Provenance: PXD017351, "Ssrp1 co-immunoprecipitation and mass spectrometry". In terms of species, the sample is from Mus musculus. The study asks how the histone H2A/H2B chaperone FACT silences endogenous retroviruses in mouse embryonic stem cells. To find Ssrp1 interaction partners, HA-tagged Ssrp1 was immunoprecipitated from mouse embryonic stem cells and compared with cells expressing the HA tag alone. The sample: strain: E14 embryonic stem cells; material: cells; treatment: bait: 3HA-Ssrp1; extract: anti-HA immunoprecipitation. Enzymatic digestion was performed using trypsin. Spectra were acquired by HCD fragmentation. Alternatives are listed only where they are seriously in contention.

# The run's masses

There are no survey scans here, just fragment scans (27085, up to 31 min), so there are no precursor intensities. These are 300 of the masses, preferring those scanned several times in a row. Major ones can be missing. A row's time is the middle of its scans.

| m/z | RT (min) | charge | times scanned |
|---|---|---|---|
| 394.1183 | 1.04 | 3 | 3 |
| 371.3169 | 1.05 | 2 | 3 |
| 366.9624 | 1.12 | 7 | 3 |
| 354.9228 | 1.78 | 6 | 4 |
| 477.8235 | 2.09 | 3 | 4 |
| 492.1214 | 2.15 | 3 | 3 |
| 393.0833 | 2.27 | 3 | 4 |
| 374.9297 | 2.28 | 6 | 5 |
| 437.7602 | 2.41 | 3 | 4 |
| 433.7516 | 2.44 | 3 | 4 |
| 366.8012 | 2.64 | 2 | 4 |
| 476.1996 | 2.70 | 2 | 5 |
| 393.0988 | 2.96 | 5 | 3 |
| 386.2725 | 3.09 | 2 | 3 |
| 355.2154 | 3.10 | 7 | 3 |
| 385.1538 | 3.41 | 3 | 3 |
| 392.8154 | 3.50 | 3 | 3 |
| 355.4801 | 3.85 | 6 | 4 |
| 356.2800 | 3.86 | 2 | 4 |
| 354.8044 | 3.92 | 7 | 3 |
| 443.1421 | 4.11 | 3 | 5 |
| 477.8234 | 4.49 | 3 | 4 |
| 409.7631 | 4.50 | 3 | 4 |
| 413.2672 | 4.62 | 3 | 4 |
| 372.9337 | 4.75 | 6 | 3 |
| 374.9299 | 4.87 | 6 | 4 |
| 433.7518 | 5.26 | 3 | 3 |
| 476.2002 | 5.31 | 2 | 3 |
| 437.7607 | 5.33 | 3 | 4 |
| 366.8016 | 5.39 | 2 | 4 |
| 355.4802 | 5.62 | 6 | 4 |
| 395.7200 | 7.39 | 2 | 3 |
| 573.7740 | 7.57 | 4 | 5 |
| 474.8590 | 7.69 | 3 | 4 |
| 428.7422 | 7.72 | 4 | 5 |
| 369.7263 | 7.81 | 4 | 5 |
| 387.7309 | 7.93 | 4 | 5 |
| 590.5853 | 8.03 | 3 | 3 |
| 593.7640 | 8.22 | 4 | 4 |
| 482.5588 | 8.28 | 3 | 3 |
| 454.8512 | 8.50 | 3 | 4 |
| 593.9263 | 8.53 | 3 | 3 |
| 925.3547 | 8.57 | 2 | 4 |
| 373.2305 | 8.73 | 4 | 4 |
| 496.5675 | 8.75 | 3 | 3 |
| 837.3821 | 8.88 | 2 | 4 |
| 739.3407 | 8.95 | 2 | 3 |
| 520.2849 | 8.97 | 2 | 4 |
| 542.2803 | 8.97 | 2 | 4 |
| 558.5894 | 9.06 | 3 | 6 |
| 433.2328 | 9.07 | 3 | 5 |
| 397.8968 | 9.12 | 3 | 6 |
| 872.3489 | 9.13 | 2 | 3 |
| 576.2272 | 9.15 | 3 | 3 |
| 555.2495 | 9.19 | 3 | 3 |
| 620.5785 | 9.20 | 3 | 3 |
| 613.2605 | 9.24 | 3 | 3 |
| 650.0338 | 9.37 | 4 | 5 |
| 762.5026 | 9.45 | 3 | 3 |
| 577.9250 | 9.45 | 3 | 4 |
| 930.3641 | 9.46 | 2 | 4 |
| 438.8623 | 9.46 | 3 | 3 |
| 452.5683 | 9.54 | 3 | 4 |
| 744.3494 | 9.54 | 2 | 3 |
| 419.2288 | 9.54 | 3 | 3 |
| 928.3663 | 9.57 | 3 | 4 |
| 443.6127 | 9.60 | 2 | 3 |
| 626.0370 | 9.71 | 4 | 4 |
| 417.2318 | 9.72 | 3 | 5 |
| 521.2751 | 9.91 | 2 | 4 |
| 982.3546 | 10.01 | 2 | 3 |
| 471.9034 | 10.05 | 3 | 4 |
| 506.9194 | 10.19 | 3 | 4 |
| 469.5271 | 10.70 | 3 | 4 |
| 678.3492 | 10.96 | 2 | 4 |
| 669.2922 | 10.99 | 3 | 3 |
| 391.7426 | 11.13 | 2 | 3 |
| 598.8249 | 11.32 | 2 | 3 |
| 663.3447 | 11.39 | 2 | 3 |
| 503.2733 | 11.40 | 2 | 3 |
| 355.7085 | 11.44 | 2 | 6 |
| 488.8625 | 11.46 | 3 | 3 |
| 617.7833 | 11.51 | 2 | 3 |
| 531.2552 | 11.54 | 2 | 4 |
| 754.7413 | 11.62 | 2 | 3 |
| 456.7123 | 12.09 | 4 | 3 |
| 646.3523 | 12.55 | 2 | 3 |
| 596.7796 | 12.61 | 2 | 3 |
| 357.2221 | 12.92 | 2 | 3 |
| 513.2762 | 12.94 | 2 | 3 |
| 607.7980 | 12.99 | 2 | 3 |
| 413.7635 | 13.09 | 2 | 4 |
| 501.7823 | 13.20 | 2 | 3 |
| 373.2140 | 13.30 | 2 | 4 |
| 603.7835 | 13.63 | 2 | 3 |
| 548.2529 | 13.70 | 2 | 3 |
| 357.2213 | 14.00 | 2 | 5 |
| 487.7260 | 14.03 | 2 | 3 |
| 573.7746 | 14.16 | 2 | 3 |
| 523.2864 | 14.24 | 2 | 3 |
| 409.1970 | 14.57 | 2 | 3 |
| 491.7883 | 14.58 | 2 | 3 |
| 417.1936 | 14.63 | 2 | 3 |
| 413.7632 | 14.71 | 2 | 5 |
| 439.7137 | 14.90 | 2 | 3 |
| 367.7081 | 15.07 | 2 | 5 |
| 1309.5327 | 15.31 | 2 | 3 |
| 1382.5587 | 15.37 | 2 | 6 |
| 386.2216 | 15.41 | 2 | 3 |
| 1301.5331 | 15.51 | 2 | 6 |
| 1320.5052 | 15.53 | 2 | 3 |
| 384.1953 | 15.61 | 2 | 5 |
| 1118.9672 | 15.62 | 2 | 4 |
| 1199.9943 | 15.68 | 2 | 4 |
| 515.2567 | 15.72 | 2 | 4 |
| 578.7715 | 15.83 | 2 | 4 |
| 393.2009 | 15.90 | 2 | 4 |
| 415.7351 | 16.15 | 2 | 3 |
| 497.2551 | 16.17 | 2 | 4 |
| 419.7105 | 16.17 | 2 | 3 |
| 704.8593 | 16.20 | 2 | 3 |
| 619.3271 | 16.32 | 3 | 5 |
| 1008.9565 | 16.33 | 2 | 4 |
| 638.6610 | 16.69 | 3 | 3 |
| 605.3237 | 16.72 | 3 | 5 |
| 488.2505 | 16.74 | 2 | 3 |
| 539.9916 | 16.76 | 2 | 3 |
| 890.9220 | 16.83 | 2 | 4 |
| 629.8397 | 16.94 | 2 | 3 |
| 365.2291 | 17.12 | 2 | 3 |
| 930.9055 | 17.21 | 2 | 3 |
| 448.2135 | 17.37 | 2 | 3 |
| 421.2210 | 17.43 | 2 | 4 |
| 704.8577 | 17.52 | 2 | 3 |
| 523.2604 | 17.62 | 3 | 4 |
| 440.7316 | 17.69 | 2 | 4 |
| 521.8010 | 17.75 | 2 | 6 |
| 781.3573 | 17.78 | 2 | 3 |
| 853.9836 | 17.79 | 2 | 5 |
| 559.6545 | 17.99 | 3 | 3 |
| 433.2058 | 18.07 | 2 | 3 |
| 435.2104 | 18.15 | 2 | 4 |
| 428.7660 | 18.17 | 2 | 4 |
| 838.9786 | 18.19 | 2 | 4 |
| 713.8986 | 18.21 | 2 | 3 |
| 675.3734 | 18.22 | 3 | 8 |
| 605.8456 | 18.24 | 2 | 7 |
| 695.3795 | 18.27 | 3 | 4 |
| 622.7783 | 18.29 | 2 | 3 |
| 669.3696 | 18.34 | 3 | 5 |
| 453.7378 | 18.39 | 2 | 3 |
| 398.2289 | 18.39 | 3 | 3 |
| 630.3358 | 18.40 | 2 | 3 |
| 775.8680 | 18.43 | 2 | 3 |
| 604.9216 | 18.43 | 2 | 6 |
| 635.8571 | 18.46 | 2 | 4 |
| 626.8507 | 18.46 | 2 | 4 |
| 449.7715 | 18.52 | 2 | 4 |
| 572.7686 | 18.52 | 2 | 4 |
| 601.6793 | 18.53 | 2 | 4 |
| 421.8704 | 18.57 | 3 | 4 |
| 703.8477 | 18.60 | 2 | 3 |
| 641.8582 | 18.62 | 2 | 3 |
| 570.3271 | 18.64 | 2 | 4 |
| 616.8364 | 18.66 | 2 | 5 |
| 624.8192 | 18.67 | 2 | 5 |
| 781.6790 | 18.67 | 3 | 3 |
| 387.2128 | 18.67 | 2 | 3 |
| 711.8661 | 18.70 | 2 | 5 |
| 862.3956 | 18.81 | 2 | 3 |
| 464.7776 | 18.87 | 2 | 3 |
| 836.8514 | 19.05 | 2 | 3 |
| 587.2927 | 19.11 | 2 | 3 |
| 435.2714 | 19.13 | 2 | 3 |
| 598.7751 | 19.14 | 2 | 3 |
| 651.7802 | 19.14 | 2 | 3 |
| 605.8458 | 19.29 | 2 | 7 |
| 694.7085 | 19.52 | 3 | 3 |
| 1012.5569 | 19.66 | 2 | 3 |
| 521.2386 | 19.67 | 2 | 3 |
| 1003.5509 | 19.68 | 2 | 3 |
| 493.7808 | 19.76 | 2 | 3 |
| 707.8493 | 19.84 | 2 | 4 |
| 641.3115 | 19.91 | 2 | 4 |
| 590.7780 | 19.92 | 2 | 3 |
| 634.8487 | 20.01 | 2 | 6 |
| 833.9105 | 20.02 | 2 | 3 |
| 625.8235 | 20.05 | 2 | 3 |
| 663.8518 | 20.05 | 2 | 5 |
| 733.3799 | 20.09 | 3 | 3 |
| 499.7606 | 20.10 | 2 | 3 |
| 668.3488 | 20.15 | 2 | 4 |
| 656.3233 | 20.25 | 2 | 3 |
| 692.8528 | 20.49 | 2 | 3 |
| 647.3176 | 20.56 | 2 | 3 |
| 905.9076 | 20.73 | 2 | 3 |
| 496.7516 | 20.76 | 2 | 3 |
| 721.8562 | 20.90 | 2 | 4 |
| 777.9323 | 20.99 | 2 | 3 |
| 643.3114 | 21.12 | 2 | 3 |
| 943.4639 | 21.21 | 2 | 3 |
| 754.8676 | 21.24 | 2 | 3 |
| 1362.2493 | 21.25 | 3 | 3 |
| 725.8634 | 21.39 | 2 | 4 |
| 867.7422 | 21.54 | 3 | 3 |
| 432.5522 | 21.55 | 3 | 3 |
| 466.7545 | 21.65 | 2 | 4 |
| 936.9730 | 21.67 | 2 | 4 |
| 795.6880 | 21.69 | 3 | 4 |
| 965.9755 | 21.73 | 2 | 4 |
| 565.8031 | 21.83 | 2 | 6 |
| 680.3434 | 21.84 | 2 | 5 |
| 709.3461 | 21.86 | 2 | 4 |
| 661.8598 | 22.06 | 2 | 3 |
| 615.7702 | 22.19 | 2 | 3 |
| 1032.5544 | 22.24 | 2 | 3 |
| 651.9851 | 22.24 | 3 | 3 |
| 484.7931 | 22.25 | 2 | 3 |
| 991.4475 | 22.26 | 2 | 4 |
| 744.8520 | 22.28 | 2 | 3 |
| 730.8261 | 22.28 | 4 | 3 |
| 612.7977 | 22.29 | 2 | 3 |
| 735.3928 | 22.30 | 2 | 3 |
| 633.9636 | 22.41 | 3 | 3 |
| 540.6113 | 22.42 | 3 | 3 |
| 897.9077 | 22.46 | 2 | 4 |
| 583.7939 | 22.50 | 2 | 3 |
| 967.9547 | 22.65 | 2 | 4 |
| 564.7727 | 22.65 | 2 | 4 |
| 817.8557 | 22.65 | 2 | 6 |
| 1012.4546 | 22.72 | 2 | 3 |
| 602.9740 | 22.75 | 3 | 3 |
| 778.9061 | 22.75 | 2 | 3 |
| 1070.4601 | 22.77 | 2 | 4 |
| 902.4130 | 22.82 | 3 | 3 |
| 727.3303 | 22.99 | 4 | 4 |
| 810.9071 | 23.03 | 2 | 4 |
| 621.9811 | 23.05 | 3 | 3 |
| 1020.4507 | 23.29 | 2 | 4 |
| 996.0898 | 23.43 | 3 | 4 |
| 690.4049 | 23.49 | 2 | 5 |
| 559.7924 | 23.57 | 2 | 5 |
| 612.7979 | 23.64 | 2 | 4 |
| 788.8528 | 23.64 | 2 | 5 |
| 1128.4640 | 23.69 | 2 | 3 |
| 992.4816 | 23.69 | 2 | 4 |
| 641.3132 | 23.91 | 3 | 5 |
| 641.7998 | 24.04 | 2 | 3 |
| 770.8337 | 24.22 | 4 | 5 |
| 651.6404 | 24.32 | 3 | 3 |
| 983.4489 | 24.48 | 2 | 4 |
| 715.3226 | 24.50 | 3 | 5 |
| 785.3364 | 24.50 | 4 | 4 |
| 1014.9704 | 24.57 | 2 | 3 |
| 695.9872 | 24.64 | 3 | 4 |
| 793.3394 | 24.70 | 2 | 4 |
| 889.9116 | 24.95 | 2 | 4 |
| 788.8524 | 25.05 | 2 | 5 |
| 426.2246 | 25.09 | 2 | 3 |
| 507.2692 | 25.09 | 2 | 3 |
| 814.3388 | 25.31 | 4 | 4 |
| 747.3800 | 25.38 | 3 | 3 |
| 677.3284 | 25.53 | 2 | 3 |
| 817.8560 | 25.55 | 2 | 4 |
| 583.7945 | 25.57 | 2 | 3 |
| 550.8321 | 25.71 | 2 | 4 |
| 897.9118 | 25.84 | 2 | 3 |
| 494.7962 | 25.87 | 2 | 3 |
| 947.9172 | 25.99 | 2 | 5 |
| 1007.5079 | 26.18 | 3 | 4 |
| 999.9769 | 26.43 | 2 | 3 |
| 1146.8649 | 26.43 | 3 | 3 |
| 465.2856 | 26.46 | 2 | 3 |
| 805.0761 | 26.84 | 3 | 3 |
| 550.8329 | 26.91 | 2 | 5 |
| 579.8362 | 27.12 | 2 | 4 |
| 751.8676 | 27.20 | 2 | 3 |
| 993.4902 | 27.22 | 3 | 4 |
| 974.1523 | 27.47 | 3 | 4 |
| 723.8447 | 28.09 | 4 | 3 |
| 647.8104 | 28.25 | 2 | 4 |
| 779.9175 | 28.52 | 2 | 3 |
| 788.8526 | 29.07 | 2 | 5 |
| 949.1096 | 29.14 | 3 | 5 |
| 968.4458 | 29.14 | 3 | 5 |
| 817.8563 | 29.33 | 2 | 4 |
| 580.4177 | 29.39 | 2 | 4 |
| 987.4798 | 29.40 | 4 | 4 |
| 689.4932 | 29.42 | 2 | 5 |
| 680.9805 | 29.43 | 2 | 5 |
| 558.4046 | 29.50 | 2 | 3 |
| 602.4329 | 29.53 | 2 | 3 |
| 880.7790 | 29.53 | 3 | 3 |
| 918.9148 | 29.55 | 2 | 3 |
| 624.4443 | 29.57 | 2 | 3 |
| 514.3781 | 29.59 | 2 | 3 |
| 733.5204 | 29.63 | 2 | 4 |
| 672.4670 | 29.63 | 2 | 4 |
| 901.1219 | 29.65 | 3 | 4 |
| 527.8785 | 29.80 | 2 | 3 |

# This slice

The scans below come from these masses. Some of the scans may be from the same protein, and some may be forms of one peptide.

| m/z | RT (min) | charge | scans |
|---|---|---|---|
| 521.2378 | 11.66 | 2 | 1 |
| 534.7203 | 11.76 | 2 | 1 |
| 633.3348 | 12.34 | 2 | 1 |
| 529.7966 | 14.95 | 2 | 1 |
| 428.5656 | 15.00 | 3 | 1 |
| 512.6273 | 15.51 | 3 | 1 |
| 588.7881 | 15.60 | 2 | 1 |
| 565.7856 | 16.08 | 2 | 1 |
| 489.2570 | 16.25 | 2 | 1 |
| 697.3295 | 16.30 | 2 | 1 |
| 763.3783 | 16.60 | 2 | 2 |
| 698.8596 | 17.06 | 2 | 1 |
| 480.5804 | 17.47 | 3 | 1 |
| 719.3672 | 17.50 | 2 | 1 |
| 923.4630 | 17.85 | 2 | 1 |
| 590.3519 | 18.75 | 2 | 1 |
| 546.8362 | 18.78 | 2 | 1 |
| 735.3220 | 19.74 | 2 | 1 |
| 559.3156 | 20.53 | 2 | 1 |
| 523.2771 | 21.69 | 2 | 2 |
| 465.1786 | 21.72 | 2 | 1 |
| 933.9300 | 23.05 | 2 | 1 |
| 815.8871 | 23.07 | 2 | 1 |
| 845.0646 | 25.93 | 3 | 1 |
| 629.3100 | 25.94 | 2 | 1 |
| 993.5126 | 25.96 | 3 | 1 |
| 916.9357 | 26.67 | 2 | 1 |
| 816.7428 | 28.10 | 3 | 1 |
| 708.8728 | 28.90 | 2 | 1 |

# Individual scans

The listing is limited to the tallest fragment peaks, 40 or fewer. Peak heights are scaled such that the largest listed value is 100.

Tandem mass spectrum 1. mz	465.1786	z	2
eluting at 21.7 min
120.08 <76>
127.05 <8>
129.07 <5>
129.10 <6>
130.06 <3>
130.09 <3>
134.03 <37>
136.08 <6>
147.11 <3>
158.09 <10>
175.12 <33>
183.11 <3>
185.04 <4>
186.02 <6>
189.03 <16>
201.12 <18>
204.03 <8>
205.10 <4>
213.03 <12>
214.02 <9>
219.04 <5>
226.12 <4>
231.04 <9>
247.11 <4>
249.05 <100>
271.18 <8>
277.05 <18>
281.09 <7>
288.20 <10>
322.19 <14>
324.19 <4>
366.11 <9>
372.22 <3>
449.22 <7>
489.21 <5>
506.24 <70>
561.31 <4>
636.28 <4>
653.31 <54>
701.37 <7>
Peptide call: DC[+58.0055]FGC[+58.0055]LR 0.90
What each peak is:
y1	175.12
y2	288.20
y3	449.22
y4	506.24
y5	653.31
b2	277.05
y1-17	158.09
y2-17	271.18
y4-17	489.21
y5-17	636.28
a2	249.05
internal-FG	205.10
internal-GC[+58.0055]	219.04
internal-C[+58.0055]FG	366.11
imm F	120.08

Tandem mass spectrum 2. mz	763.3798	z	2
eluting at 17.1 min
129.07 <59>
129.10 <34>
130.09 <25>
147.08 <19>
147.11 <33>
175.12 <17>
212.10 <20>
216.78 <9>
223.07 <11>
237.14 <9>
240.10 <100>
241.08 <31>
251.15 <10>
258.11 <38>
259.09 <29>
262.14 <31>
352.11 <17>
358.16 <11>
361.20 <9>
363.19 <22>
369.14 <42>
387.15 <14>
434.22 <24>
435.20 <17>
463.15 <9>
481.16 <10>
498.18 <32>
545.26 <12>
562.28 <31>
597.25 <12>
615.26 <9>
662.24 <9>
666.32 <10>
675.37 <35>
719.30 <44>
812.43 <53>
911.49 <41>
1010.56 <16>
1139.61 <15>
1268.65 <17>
Peptide call: EQEEVVHLQATDK 0.99
What each peak is:
y1	147.11
y2	262.14
y3	363.19
y4	434.22
y5	562.28
y6	675.37
y7	812.43
y8	911.49
y9	1010.56
y10	1139.61
y11	1268.65
b2	258.11
b3	387.15
b5	615.26
y1-18	129.10
y1-17	130.09
y5-17	545.26
b2-18	240.10
b2-17	241.08
b3-18	369.14
b4-18	498.18
b5-18	597.25
internal-VH	237.14
internal-HL	251.15
internal-EE	259.09
internal-EEV	358.16

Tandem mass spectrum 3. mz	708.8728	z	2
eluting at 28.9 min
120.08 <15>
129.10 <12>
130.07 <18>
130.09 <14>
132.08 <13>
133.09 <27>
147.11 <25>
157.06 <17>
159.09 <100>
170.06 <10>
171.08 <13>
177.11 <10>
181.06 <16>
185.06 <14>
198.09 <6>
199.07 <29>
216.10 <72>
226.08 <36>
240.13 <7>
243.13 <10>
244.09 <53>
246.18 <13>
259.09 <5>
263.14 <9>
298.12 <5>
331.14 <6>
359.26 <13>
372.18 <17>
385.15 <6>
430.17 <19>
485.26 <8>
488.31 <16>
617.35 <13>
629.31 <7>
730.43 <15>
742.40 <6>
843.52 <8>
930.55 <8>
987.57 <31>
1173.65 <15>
Peptide call: NEWGSLLEELVK 0.99
What each peak is:
y1	147.11
y2	246.18
y3	359.26
y4	488.31
y5	617.35
y6	730.43
y7	843.52
y8	930.55
y9	987.57
y10	1173.65
b2	244.09
b3	430.17
y1-18	129.10
y1-17	130.09
b2-18	226.08
a2	216.10
internal-LE	243.13
internal-EE	259.09
internal-WGS	331.14
internal-LEE	372.18
internal-LLEE	485.26
imm W	159.09

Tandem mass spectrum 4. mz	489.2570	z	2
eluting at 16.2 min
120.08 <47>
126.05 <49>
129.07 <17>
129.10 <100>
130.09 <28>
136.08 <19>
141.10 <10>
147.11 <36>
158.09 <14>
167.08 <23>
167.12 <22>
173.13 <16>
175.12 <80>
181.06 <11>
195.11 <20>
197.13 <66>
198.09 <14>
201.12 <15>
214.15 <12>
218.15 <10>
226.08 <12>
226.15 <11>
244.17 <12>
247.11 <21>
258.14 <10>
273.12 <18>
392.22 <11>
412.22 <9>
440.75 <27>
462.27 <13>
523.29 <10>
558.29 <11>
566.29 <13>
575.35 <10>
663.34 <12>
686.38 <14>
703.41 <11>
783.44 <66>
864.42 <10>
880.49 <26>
Peptide call: IC[+58.0055]QIVSTR 0.90
What each peak is:
y1	175.12
y4	462.27
y5	575.35
y6	703.41
y7	864.42
y1-17	158.09
y6-17	686.38
a2	247.11

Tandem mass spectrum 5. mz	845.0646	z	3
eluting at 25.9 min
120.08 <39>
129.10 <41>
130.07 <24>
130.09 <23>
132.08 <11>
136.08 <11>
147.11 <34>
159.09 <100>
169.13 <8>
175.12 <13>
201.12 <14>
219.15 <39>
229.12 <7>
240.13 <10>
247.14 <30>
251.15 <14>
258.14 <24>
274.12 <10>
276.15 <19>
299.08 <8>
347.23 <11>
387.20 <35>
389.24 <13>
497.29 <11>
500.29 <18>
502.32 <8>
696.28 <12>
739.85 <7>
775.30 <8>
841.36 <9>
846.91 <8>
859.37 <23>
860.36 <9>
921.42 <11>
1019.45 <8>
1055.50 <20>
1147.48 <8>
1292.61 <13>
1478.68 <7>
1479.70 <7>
Peptide call: FVIHC[+58.0055]NSPVWGADKC[+58.0055]EELLEK 0.90
What each peak is:
y1	147.11
y2	276.15
y3	389.24
y4	502.32
y7	921.42
y11	1292.61
y12	1478.68
y12^2	739.85
b2	247.14
b4	497.29
b7	859.37
b9	1055.50
y1-18	129.10
y1-17	130.09
y2-18	258.14
b7-18	841.36
a2	219.15
internal-IH	251.15
internal-HC[+58.0055]	299.08
imm F	120.08
imm W	159.09

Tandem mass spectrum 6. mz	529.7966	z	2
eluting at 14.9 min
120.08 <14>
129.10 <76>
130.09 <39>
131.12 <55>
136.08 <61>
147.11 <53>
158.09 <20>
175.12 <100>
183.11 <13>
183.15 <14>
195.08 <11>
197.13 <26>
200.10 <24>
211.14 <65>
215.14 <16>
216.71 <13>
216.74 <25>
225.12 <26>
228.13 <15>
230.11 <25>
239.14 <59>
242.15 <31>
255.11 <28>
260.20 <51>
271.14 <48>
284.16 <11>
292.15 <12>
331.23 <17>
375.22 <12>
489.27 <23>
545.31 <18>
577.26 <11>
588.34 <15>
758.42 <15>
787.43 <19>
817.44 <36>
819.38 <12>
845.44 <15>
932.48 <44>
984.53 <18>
Peptide call: LQTQVNDLK 0.99
What each peak is:
y1	147.11
y2	260.20
y3	375.22
y4	489.27
y5	588.34
y7	817.44
b2	242.15
y1-18	129.10
y1-17	130.09
b2-17	225.12

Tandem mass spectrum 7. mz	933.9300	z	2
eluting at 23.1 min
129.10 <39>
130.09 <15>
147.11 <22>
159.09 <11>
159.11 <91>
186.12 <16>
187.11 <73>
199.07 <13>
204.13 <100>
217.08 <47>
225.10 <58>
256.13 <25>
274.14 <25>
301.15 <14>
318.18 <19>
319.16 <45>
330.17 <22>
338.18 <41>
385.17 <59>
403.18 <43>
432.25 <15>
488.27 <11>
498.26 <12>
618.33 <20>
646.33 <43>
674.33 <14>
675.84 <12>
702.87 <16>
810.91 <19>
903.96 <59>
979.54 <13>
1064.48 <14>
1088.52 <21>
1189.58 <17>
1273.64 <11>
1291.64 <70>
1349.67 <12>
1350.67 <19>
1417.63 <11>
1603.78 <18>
Peptide call: SHLLDC[+58.0055]C[+58.0055]PHDILAGTR 0.60
What each peak is:
y9	979.54
b2	225.10
b3	338.18

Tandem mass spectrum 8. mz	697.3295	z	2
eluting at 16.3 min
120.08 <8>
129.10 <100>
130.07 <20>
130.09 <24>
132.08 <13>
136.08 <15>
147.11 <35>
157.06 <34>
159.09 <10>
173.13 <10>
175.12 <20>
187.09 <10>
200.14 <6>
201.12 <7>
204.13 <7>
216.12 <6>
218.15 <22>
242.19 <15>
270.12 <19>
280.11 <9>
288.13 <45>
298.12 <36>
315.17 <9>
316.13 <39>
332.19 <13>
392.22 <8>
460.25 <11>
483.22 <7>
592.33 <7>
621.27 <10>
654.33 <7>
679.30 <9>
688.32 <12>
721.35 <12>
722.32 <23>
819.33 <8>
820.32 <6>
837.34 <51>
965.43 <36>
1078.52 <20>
Peptide call: EWLKDTC[+58.0055]GANAK 0.90
What each peak is:
y1	147.11
y2	218.15
y3	332.19
y5	460.25
y6	621.27
y7	722.32
y8	837.34
y9	965.43
y9^2	483.22
y10	1078.52
b2	316.13
y1-18	129.10
y1-17	130.09
y2-18	200.14
y2-17	201.12
y3-17	315.17
y8-18	819.33
y8-17	820.32
b2-18	298.12
b5-18	654.33
a2	288.13
p-18^2	688.32
internal-LK	242.19
imm W	159.09

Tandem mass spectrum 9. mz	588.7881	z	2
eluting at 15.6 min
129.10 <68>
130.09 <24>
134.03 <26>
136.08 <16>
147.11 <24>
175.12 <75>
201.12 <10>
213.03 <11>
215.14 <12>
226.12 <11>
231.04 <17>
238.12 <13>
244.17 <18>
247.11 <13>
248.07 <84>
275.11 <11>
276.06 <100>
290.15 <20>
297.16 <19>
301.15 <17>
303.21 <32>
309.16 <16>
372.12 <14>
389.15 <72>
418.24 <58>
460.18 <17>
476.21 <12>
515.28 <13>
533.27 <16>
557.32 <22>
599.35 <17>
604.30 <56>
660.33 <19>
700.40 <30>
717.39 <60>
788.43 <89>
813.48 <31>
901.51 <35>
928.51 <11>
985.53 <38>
Peptide call: NC[+58.0055]LALADDRK 0.90
What each peak is:
y1	147.11
y2	303.21
y3	418.24
y4	533.27
y5	604.30
y6	717.39
y7	788.43
y8	901.51
b2	276.06
b3	389.15
b4	460.18
y1-18	129.10
y1-17	130.09
b3-17	372.12
a2	248.07
internal-C[+58.0055]L-28	247.11
internal-C[+58.0055]L	275.11

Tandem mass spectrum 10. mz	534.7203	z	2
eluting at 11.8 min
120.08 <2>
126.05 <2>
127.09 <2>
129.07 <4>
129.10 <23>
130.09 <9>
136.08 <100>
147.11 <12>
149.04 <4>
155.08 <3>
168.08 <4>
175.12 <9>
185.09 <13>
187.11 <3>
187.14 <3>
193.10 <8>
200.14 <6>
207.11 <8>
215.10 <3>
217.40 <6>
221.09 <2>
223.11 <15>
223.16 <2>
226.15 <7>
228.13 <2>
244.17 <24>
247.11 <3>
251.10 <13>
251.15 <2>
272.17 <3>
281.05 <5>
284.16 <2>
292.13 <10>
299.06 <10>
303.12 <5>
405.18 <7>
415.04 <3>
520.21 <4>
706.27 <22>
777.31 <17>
Peptide call: AGYAGEDC[+58.0055]PK 0.90
What each peak is:
y1	147.11
y2	244.17
y3	405.18
y4	520.21
y6	706.27
y7	777.31
b2	129.07
b3	292.13
y1-18	129.10
y1-17	130.09
y2-18	226.15
internal-GY-28	193.10
internal-GY	221.09
imm Y	136.08

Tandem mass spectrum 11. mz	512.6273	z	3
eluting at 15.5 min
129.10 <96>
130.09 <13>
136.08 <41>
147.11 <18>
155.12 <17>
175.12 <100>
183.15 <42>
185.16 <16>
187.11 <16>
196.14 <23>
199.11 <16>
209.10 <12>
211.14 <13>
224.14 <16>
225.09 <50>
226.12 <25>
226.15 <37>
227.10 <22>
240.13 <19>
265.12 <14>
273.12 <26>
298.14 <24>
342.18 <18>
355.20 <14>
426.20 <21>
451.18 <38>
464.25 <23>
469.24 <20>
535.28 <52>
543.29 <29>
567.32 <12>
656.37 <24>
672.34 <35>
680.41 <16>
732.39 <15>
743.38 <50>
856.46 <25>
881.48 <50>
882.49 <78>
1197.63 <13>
Peptide call: KPIGGNIIAHASTTR 0.99
What each peak is:
y1	175.12
y4	464.25
y5	535.28
y6	672.34
y7	743.38
y8	856.46
y12	1197.63
b2	226.15
b6	567.32
b7	680.41
internal-IGGN	342.18

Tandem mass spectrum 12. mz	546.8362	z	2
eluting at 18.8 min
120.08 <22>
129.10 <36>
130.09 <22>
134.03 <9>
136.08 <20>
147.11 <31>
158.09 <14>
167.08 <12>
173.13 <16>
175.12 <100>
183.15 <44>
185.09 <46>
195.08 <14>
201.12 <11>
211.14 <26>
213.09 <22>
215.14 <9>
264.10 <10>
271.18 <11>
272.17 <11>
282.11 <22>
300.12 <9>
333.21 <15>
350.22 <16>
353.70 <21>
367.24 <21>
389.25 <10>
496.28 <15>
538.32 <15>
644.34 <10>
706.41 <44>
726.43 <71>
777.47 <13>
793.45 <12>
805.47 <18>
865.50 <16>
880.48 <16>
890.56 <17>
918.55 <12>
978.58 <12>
Peptide call: PLRPNQVIR 0.99
What each peak is:
y1	175.12
y6	726.43
b2	211.14
b3	367.24
b6^2	353.70
b7	805.47
b8	918.55
y1-17	158.09
y2-17	271.18
y7-17	865.50
y8-17	978.58
b3-17	350.22
a2	183.15
a7	777.47
a8	890.56
p-17^2	538.32

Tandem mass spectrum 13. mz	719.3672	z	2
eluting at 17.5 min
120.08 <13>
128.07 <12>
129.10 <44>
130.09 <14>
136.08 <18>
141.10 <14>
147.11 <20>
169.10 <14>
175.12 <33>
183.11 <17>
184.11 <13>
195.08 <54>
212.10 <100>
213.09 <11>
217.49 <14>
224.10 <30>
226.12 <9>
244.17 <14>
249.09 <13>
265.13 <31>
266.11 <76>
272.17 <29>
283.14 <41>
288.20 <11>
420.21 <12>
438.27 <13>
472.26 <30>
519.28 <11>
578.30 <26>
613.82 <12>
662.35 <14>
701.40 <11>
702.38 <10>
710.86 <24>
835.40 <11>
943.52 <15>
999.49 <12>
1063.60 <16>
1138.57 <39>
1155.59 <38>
Peptide call: NPAPDLC[+58.0055]IQRPR 0.90
What each peak is:
y1	175.12
y2	272.17
y7	943.52
y7^2	472.26
y9	1155.59
y9^2	578.30
y10^2	613.82
y11^2	662.35
b2	212.10
b3	283.14
y9-17	1138.57
b2-17	195.08
b3-18	265.13
b3-17	266.11
a2	184.11
p-17^2	710.86
internal-PA-28	141.10
internal-PA	169.10
internal-PD	213.09

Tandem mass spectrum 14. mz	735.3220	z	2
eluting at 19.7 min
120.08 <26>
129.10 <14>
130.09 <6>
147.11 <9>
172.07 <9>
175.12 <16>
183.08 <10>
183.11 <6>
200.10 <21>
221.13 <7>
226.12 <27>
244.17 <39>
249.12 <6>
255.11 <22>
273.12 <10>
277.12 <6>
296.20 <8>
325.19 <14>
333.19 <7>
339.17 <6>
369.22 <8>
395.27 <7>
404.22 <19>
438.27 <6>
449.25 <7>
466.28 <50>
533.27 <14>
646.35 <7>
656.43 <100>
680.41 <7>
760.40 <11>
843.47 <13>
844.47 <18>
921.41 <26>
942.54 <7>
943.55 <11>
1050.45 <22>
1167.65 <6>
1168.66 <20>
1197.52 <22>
Peptide call: NGTFEC[+58.0055]NLEAGTR 0.90
What each peak is:
y1	175.12
y3	333.19
y4	404.22
y5	533.27
y6	646.35
y7	760.40
y8	921.41
y9	1050.45
y10	1197.52
b2	172.07
b3	273.12
b3-18	255.11
imm F	120.08
Probably co-isolated: AQTPQVYTIPPPR (2+, m/z 734.40): b2 200.10, y3 369.22, y4 466.28, y6 680.41, y7 843.47, y8 942.54, y10 1167.65

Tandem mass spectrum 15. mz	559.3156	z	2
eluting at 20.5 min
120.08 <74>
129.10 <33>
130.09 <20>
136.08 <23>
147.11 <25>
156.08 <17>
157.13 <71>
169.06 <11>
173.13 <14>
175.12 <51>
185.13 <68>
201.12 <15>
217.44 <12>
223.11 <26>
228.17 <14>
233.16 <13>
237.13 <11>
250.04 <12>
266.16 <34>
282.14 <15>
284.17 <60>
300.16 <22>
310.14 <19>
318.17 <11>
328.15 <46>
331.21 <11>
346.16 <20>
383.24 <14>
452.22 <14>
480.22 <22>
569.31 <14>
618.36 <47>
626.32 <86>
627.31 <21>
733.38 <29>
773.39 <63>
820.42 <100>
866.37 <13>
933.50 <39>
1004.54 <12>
Peptide call: LAISDSSIGVR 0.99
What each peak is:
y1	175.12
y3	331.21
y6	618.36
y7	733.38
y8	820.42
y9	933.50
y10	1004.54
b2	185.13
a2	157.13

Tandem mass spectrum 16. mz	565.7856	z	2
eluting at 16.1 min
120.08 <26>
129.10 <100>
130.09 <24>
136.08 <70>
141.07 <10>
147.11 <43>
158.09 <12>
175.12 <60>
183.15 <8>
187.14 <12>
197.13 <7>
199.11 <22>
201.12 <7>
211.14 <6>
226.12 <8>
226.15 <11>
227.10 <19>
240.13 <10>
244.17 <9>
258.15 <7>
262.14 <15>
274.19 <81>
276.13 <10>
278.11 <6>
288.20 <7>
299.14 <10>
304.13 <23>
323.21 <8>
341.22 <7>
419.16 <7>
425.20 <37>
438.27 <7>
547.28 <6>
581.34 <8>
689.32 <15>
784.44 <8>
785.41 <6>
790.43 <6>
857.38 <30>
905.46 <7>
Peptide call: RLVPDC[+58.0055]DVR 0.90
What each peak is:
y1	175.12
y2	274.19
b5	581.34
b7	857.38
y1-17	158.09

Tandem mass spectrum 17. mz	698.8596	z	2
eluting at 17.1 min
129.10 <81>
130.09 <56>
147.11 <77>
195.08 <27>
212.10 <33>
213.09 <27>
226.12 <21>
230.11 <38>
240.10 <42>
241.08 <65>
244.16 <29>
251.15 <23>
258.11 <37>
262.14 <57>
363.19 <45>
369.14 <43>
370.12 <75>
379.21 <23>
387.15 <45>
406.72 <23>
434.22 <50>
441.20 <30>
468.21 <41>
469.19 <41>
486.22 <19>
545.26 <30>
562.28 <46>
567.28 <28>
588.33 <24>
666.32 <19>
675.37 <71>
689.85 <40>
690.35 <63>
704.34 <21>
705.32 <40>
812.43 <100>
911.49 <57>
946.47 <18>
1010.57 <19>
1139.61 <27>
Compared with scan 2, this peptide measures about 129.04 Da lighter. Recurring here: scan 2's y3, y4, y5, y6, y7, y8, y9 and y10. Moved by the same mass: that scan's b3 to 258.11 (b2 here), b5 to 486.22 (b4 here).
Peptide call: QEEVVHLQATDK 0.99
What each peak is:
y1	147.11
y2	262.14
y3	363.19
y4	434.22
y5	562.28
y6	675.37
y7	812.43
y7^2	406.72
y8	911.49
y9	1010.57
y10	1139.61
b2	258.11
b3	387.15
b4	486.22
y1-18	129.10
y1-17	130.09
y5-17	545.26
b2-18	240.10
b2-17	241.08
b3-18	369.14
b3-17	370.12
b4-18	468.21
b4-17	469.19
b5-18	567.28
b6-18	704.34
b6-17	705.32
b8-17	946.47
a2	230.11
p-18^2	689.85
p-17^2	690.35
internal-HL	251.15
internal-HLQ	379.21

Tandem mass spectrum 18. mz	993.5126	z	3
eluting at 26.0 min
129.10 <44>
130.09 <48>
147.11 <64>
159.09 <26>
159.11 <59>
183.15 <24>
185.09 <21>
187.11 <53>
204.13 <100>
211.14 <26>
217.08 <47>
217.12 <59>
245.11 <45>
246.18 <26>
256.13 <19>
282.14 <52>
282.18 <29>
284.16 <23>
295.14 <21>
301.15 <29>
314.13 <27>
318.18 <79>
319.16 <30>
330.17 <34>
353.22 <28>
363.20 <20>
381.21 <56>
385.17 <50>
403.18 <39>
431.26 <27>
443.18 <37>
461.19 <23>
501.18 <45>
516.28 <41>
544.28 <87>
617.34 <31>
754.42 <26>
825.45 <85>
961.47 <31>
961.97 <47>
Peptide call: no peptide assigned

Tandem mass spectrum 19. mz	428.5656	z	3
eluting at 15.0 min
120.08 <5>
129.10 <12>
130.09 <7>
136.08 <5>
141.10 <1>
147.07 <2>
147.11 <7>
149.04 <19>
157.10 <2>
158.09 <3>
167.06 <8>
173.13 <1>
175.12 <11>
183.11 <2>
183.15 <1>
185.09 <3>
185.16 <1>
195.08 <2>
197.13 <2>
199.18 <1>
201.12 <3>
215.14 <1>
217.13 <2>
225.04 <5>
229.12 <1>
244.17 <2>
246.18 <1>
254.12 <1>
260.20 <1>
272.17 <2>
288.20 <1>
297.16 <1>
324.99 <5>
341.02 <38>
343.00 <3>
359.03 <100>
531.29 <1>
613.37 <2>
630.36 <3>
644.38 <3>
Peptide call: no reliable match

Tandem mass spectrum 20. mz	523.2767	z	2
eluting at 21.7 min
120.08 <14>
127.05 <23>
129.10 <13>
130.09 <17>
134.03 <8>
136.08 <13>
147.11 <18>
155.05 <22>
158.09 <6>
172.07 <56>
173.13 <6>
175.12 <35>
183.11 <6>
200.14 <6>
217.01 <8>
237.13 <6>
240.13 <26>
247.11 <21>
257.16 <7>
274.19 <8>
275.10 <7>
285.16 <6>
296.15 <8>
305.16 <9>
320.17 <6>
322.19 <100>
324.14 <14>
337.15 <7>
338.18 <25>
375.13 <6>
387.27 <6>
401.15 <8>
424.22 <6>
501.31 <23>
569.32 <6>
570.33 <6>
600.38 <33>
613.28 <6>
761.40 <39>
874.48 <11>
Peptide call: GNLC[+58.0055]VNLVR 0.90
What each peak is:
y1	175.12
y2	274.19
y3	387.27
y4	501.31
y5	600.38
y6	761.40
y7	874.48
b2	172.07
b3	285.16
y1-17	158.09
b2-17	155.05
a3	257.16
internal-C[+58.0055]VN	375.13

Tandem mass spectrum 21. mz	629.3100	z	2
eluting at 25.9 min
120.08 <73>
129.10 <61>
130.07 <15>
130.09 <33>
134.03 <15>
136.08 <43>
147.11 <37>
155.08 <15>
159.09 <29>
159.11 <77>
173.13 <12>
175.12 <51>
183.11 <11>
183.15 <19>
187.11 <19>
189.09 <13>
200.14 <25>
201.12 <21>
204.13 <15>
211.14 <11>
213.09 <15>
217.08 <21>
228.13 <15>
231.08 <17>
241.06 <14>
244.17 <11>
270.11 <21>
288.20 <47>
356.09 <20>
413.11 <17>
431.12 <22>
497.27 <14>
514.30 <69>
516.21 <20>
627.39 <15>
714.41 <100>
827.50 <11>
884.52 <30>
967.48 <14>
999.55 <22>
Peptide call: C[+58.0055]PDGISIPELR 0.90
What each peak is:
y1	175.12
y2	288.20
y4	514.30
y5	627.39
y6	714.41
y7	827.50
y8	884.52
y9	999.55
b4	431.12
y4-17	497.27
b2-18	241.06
b3-18	356.09
b4-18	413.11
a1	134.03
a2	231.08
internal-IS-28	173.13
internal-IS-18	183.11
internal-IP-28	183.15
internal-IS	201.12
internal-IP	211.14
internal-PD	213.09
internal-PDG	270.11

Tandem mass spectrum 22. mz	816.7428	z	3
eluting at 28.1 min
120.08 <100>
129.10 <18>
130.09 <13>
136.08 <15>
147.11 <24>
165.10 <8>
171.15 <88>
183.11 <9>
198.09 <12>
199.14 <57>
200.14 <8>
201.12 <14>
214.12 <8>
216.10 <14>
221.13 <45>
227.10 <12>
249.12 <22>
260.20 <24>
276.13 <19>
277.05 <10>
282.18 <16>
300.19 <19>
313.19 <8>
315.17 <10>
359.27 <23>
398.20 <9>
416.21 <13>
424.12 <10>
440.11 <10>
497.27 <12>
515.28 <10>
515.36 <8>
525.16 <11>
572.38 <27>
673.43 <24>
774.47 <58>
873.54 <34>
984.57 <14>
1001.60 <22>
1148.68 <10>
Peptide call: VVTFC[+58.0055]DYAQNTFQVTTGGVVLK 0.90
What each peak is:
y1	147.11
y2	260.20
y3	359.27
y5	515.36
y6	572.38
y7	673.43
y8	774.47
y9	873.54
y10	1001.60
y11	1148.68
b2	199.14
b3	300.19
y1-18	129.10
y1-17	130.09
y10-17	984.57
b3-18	282.18
a2	171.15
internal-VT-18	183.11
internal-NT-18	198.09
internal-VT	201.12
internal-GGV	214.12
internal-NT	216.10
internal-TF-28	221.13
internal-TF	249.12
internal-FQ	276.13
internal-C[+58.0055]D	277.05
internal-GGVV	313.19
internal-TGGV	315.17
internal-FC[+58.0055]D	424.12
internal-C[+58.0055]DY	440.11
internal-TFC[+58.0055]D	525.16
imm F	120.08
imm Y	136.08

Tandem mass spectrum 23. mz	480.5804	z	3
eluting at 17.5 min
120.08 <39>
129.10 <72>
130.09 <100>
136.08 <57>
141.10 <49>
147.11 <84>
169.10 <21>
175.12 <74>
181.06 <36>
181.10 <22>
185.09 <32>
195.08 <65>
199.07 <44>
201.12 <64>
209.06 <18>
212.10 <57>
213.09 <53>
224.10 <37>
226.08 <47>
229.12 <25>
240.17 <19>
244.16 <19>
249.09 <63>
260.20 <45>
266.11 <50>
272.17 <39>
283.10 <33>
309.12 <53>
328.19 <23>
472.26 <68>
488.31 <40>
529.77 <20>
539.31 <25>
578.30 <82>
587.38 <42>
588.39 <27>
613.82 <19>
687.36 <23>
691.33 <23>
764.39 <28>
Peptide call: NPAPDLC[+58.0055]IQRPR isolated at M+2 0.70; N[+0.9840]PAPDLC[+58.0055]IQRPR isolated at M+1 0.15
Either deamidation, or the instrument picked a heavier isotope.
What each peak is (top candidate):
y1	175.12
y2	272.17
y7^2	472.26
y8^2	529.77
y9^2	578.30
y10^2	613.82
b2	212.10
y4-17	539.31
b2-17	195.08
b3-17	266.11

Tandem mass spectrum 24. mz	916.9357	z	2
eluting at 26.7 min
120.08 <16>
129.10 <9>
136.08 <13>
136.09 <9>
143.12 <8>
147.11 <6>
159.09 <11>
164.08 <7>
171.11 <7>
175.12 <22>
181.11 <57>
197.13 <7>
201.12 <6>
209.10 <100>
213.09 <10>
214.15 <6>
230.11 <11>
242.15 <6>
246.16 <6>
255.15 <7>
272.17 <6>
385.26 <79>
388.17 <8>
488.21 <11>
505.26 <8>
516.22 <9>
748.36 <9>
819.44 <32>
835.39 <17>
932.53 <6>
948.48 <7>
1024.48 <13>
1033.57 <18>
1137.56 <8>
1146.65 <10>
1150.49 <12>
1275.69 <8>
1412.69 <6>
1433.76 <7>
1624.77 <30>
Peptide call: HAPDFQITYC[+58.0055]VDPLR 0.90
What each peak is:
y1	175.12
y3	385.26
y8	1024.48
y9	1137.56
y11	1412.69
y13	1624.77
b2	209.10
a2	181.11
internal-PD	213.09
internal-QI-28	214.15
internal-QI	242.15
internal-PDFQ	488.21
imm F	120.08
imm Y	136.08

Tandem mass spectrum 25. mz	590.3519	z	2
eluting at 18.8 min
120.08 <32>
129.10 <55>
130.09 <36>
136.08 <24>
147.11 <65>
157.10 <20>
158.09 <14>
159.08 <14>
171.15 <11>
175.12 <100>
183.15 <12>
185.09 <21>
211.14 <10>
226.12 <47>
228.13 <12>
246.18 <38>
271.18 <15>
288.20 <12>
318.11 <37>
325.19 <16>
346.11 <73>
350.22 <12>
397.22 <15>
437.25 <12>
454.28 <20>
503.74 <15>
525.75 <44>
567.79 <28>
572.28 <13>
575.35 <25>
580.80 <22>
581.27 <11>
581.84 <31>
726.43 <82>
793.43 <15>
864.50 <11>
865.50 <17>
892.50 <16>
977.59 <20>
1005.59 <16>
Against scan 12, the neutral mass is about 87.03 Da heavier. The peaks in common include that scan's y1 and y6. Moved by the same mass, divided by the ion's charge: that scan's b3 to 454.28 (b4 here), b6^2 to 397.22 (b7^2 here), b7 to 892.50 (b8 here), b8 to 1005.59 (b9 here).
Peptide call: SPLRPNQVIR 0.99
What each peak is:
y1	175.12
y2	288.20
y6	726.43
b2	185.09
b4	454.28
b7	793.43
b7^2	397.22
b8	892.50
b9	1005.59
y1-17	158.09
y2-17	271.18
y7-17	865.50
b4-17	437.25
a2	157.10
a8	864.50
a9	977.59
p-17^2	581.84

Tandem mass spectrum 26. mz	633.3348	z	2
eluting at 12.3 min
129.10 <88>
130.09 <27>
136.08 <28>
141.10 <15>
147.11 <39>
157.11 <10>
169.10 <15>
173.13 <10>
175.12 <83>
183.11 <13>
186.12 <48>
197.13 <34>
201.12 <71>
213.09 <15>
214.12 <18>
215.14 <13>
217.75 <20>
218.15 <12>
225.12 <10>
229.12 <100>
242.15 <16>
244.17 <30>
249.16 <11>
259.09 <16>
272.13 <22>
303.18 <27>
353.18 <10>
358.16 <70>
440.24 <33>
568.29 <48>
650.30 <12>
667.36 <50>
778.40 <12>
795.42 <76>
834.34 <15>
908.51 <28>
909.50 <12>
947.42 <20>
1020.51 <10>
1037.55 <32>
Peptide call: VEEIQVQHQR 0.99
What each peak is:
y1	175.12
y2	303.18
y3	440.24
y4	568.29
y5	667.36
y6	795.42
y8	1037.55
b2	229.12
b3	358.16
y1-18	157.11
y6-17	778.40
a2	201.12
internal-IQ	242.15
internal-EE	259.09

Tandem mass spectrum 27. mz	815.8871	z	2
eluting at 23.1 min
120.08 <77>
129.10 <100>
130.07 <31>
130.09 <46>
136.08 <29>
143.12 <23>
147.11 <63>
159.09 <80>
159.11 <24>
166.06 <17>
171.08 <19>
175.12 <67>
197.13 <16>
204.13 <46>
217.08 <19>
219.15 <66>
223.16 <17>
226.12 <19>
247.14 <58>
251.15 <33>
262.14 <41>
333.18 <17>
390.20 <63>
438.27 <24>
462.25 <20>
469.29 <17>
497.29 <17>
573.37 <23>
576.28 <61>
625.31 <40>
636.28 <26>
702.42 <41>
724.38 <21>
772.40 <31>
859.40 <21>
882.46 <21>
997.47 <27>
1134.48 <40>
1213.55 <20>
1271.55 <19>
Relative to scan 5, the neutral mass is about 902.41 Da lighter. Shared peaks include scan 5's b2, b4 and y1. Shifted by that mass: scan 5's y11 to 390.20 (y4 here), y12 to 576.28 (y5 here).
Peptide call: FVIHC[+58.0055]NSPVWGADK 0.90
What each peak is:
y1	147.11
y2	262.14
y3	333.18
y4	390.20
y5	576.28
y7	772.40
y10	1134.48
y11	1271.55
y11^2	636.28
b2	247.14
b4	497.29
y1-18	129.10
y1-17	130.09
a2	219.15
a4	469.29
internal-PV	197.13
internal-IH-28	223.16
internal-IH	251.15
imm F	120.08
imm W	159.09

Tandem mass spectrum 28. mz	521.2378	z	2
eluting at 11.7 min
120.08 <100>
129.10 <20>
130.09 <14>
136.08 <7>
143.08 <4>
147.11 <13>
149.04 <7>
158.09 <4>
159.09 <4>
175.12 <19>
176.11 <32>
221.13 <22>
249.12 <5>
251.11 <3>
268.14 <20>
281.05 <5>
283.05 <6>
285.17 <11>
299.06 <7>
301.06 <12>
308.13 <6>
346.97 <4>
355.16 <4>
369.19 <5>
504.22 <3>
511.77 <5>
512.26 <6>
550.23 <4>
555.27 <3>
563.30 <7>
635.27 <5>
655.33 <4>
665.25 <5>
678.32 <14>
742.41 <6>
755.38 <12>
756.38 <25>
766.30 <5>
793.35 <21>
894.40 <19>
Peptide call: FTDDRVC[+58.0055]K 0.90
What each peak is:
y1	147.11
y2	308.13
y4	563.30
y5	678.32
y6	793.35
y7	894.40
b2	249.12
b5	635.27
y1-18	129.10
y1-17	130.09
a2	221.13
imm F	120.08

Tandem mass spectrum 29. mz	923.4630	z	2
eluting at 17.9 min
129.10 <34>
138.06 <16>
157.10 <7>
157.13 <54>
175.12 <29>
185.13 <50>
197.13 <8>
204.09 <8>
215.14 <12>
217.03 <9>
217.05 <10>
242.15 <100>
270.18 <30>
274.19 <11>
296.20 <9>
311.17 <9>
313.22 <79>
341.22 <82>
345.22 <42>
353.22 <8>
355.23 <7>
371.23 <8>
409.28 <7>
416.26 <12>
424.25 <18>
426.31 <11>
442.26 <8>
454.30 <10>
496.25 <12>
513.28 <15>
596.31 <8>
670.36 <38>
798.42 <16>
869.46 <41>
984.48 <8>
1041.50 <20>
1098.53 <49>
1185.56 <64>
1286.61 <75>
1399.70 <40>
Peptide call: unassigned

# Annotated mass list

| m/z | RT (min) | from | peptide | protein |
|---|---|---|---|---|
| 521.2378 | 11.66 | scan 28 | FTDDRVC[+58.0055]K | Luc7l |
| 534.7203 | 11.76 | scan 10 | AGYAGEDC[+58.0055]PK | Actl6a (or a close relative) |
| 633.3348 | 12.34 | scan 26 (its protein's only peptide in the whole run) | VEEIQVQHQR | Ccdc77 (rests on one peptide) |
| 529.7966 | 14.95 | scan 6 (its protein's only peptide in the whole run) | LQTQVNDLK | Friend virus susceptibility 1 (Q3UT63) (rests on one peptide) |
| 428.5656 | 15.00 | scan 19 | not assigned | - |
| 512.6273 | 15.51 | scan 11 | KPIGGNIIAHASTTR | Rad51 |
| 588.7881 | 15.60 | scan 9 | NC[+58.0055]LALADDRK | Macroh2a1 |
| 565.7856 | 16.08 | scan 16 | RLVPDC[+58.0055]DVR | Hk2 |
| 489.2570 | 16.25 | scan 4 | IC[+58.0055]QIVSTR | Hk2 |
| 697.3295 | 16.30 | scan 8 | EWLKDTC[+58.0055]GANAK | Banf1 |
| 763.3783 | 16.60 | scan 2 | EQEEVVHLQATDK | C1qb |
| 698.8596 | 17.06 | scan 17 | QEEVVHLQATDK | C1qb |
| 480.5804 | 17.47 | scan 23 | NPAPDLC[+58.0055]IQRPR isolated at M+2 (uncertain) | Tdh |
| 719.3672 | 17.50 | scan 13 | NPAPDLC[+58.0055]IQRPR | Tdh |
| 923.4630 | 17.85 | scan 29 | not assigned | - |
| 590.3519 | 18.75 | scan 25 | SPLRPNQVIR | C1qb |
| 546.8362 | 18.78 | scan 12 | PLRPNQVIR | C1qb |
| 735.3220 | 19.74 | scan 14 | NGTFEC[+58.0055]NLEAGTR | Tdh |
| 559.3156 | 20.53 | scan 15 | LAISDSSIGVR | Lbp |
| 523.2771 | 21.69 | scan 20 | GNLC[+58.0055]VNLVR | C1qb |
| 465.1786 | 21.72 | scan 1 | DC[+58.0055]FGC[+58.0055]LR | Banf1 |
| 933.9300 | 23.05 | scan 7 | SHLLDC[+58.0055]C[+58.0055]PHDILAGTR (uncertain) | Luc7l, if the peptide is right |
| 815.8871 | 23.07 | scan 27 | FVIHC[+58.0055]NSPVWGADK | Macroh2a1 |
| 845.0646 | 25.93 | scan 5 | FVIHC[+58.0055]NSPVWGADKC[+58.0055]EELLEK | Macroh2a1 |
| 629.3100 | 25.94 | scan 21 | C[+58.0055]PDGISIPELR | Btbd10 |
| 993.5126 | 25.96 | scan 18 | not assigned | - |
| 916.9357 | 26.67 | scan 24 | HAPDFQITYC[+58.0055]VDPLR | Tdh |
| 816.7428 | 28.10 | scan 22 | VVTFC[+58.0055]DYAQNTFQVTTGGVVLK | C1qb |
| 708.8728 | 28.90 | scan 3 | NEWGSLLEELVK | Pfkl |

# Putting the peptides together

- Scans 1 and 8: 2 peptides of Barrier-to-autointegration factor (Banf1, O54962). These scans cover residues 61-72 and 76-82 of its 89 residues.
- Scans 2, 12, 17, 20, 22 and 25: 6 peptides of Complement C1q subcomponent subunit B (C1qb, P14106). These scans cover residues 130-139, 176-184, 194-215 and 217-229 of its 253 residues.
- Scans 4 and 16: 2 peptides of Hexokinase-2 (Hk2, O08528). These scans cover residues 374-381 and 433-441 of its 917 residues.
- Scans 5, 9 and 27: 3 peptides of Core histone macro-H2A.1 (Macroh2a1, Q9QZQ8). These scans cover residues 269-289 and 293-302 of its 369 residues.
- Scans 13, 14, 23 and 24: 3 peptides of L-threonine 3-dehydrogenase, mitochondrial (Tdh, Q8K3F7). These scans cover residues 181-192, 250-262 and 310-324 of its 373 residues.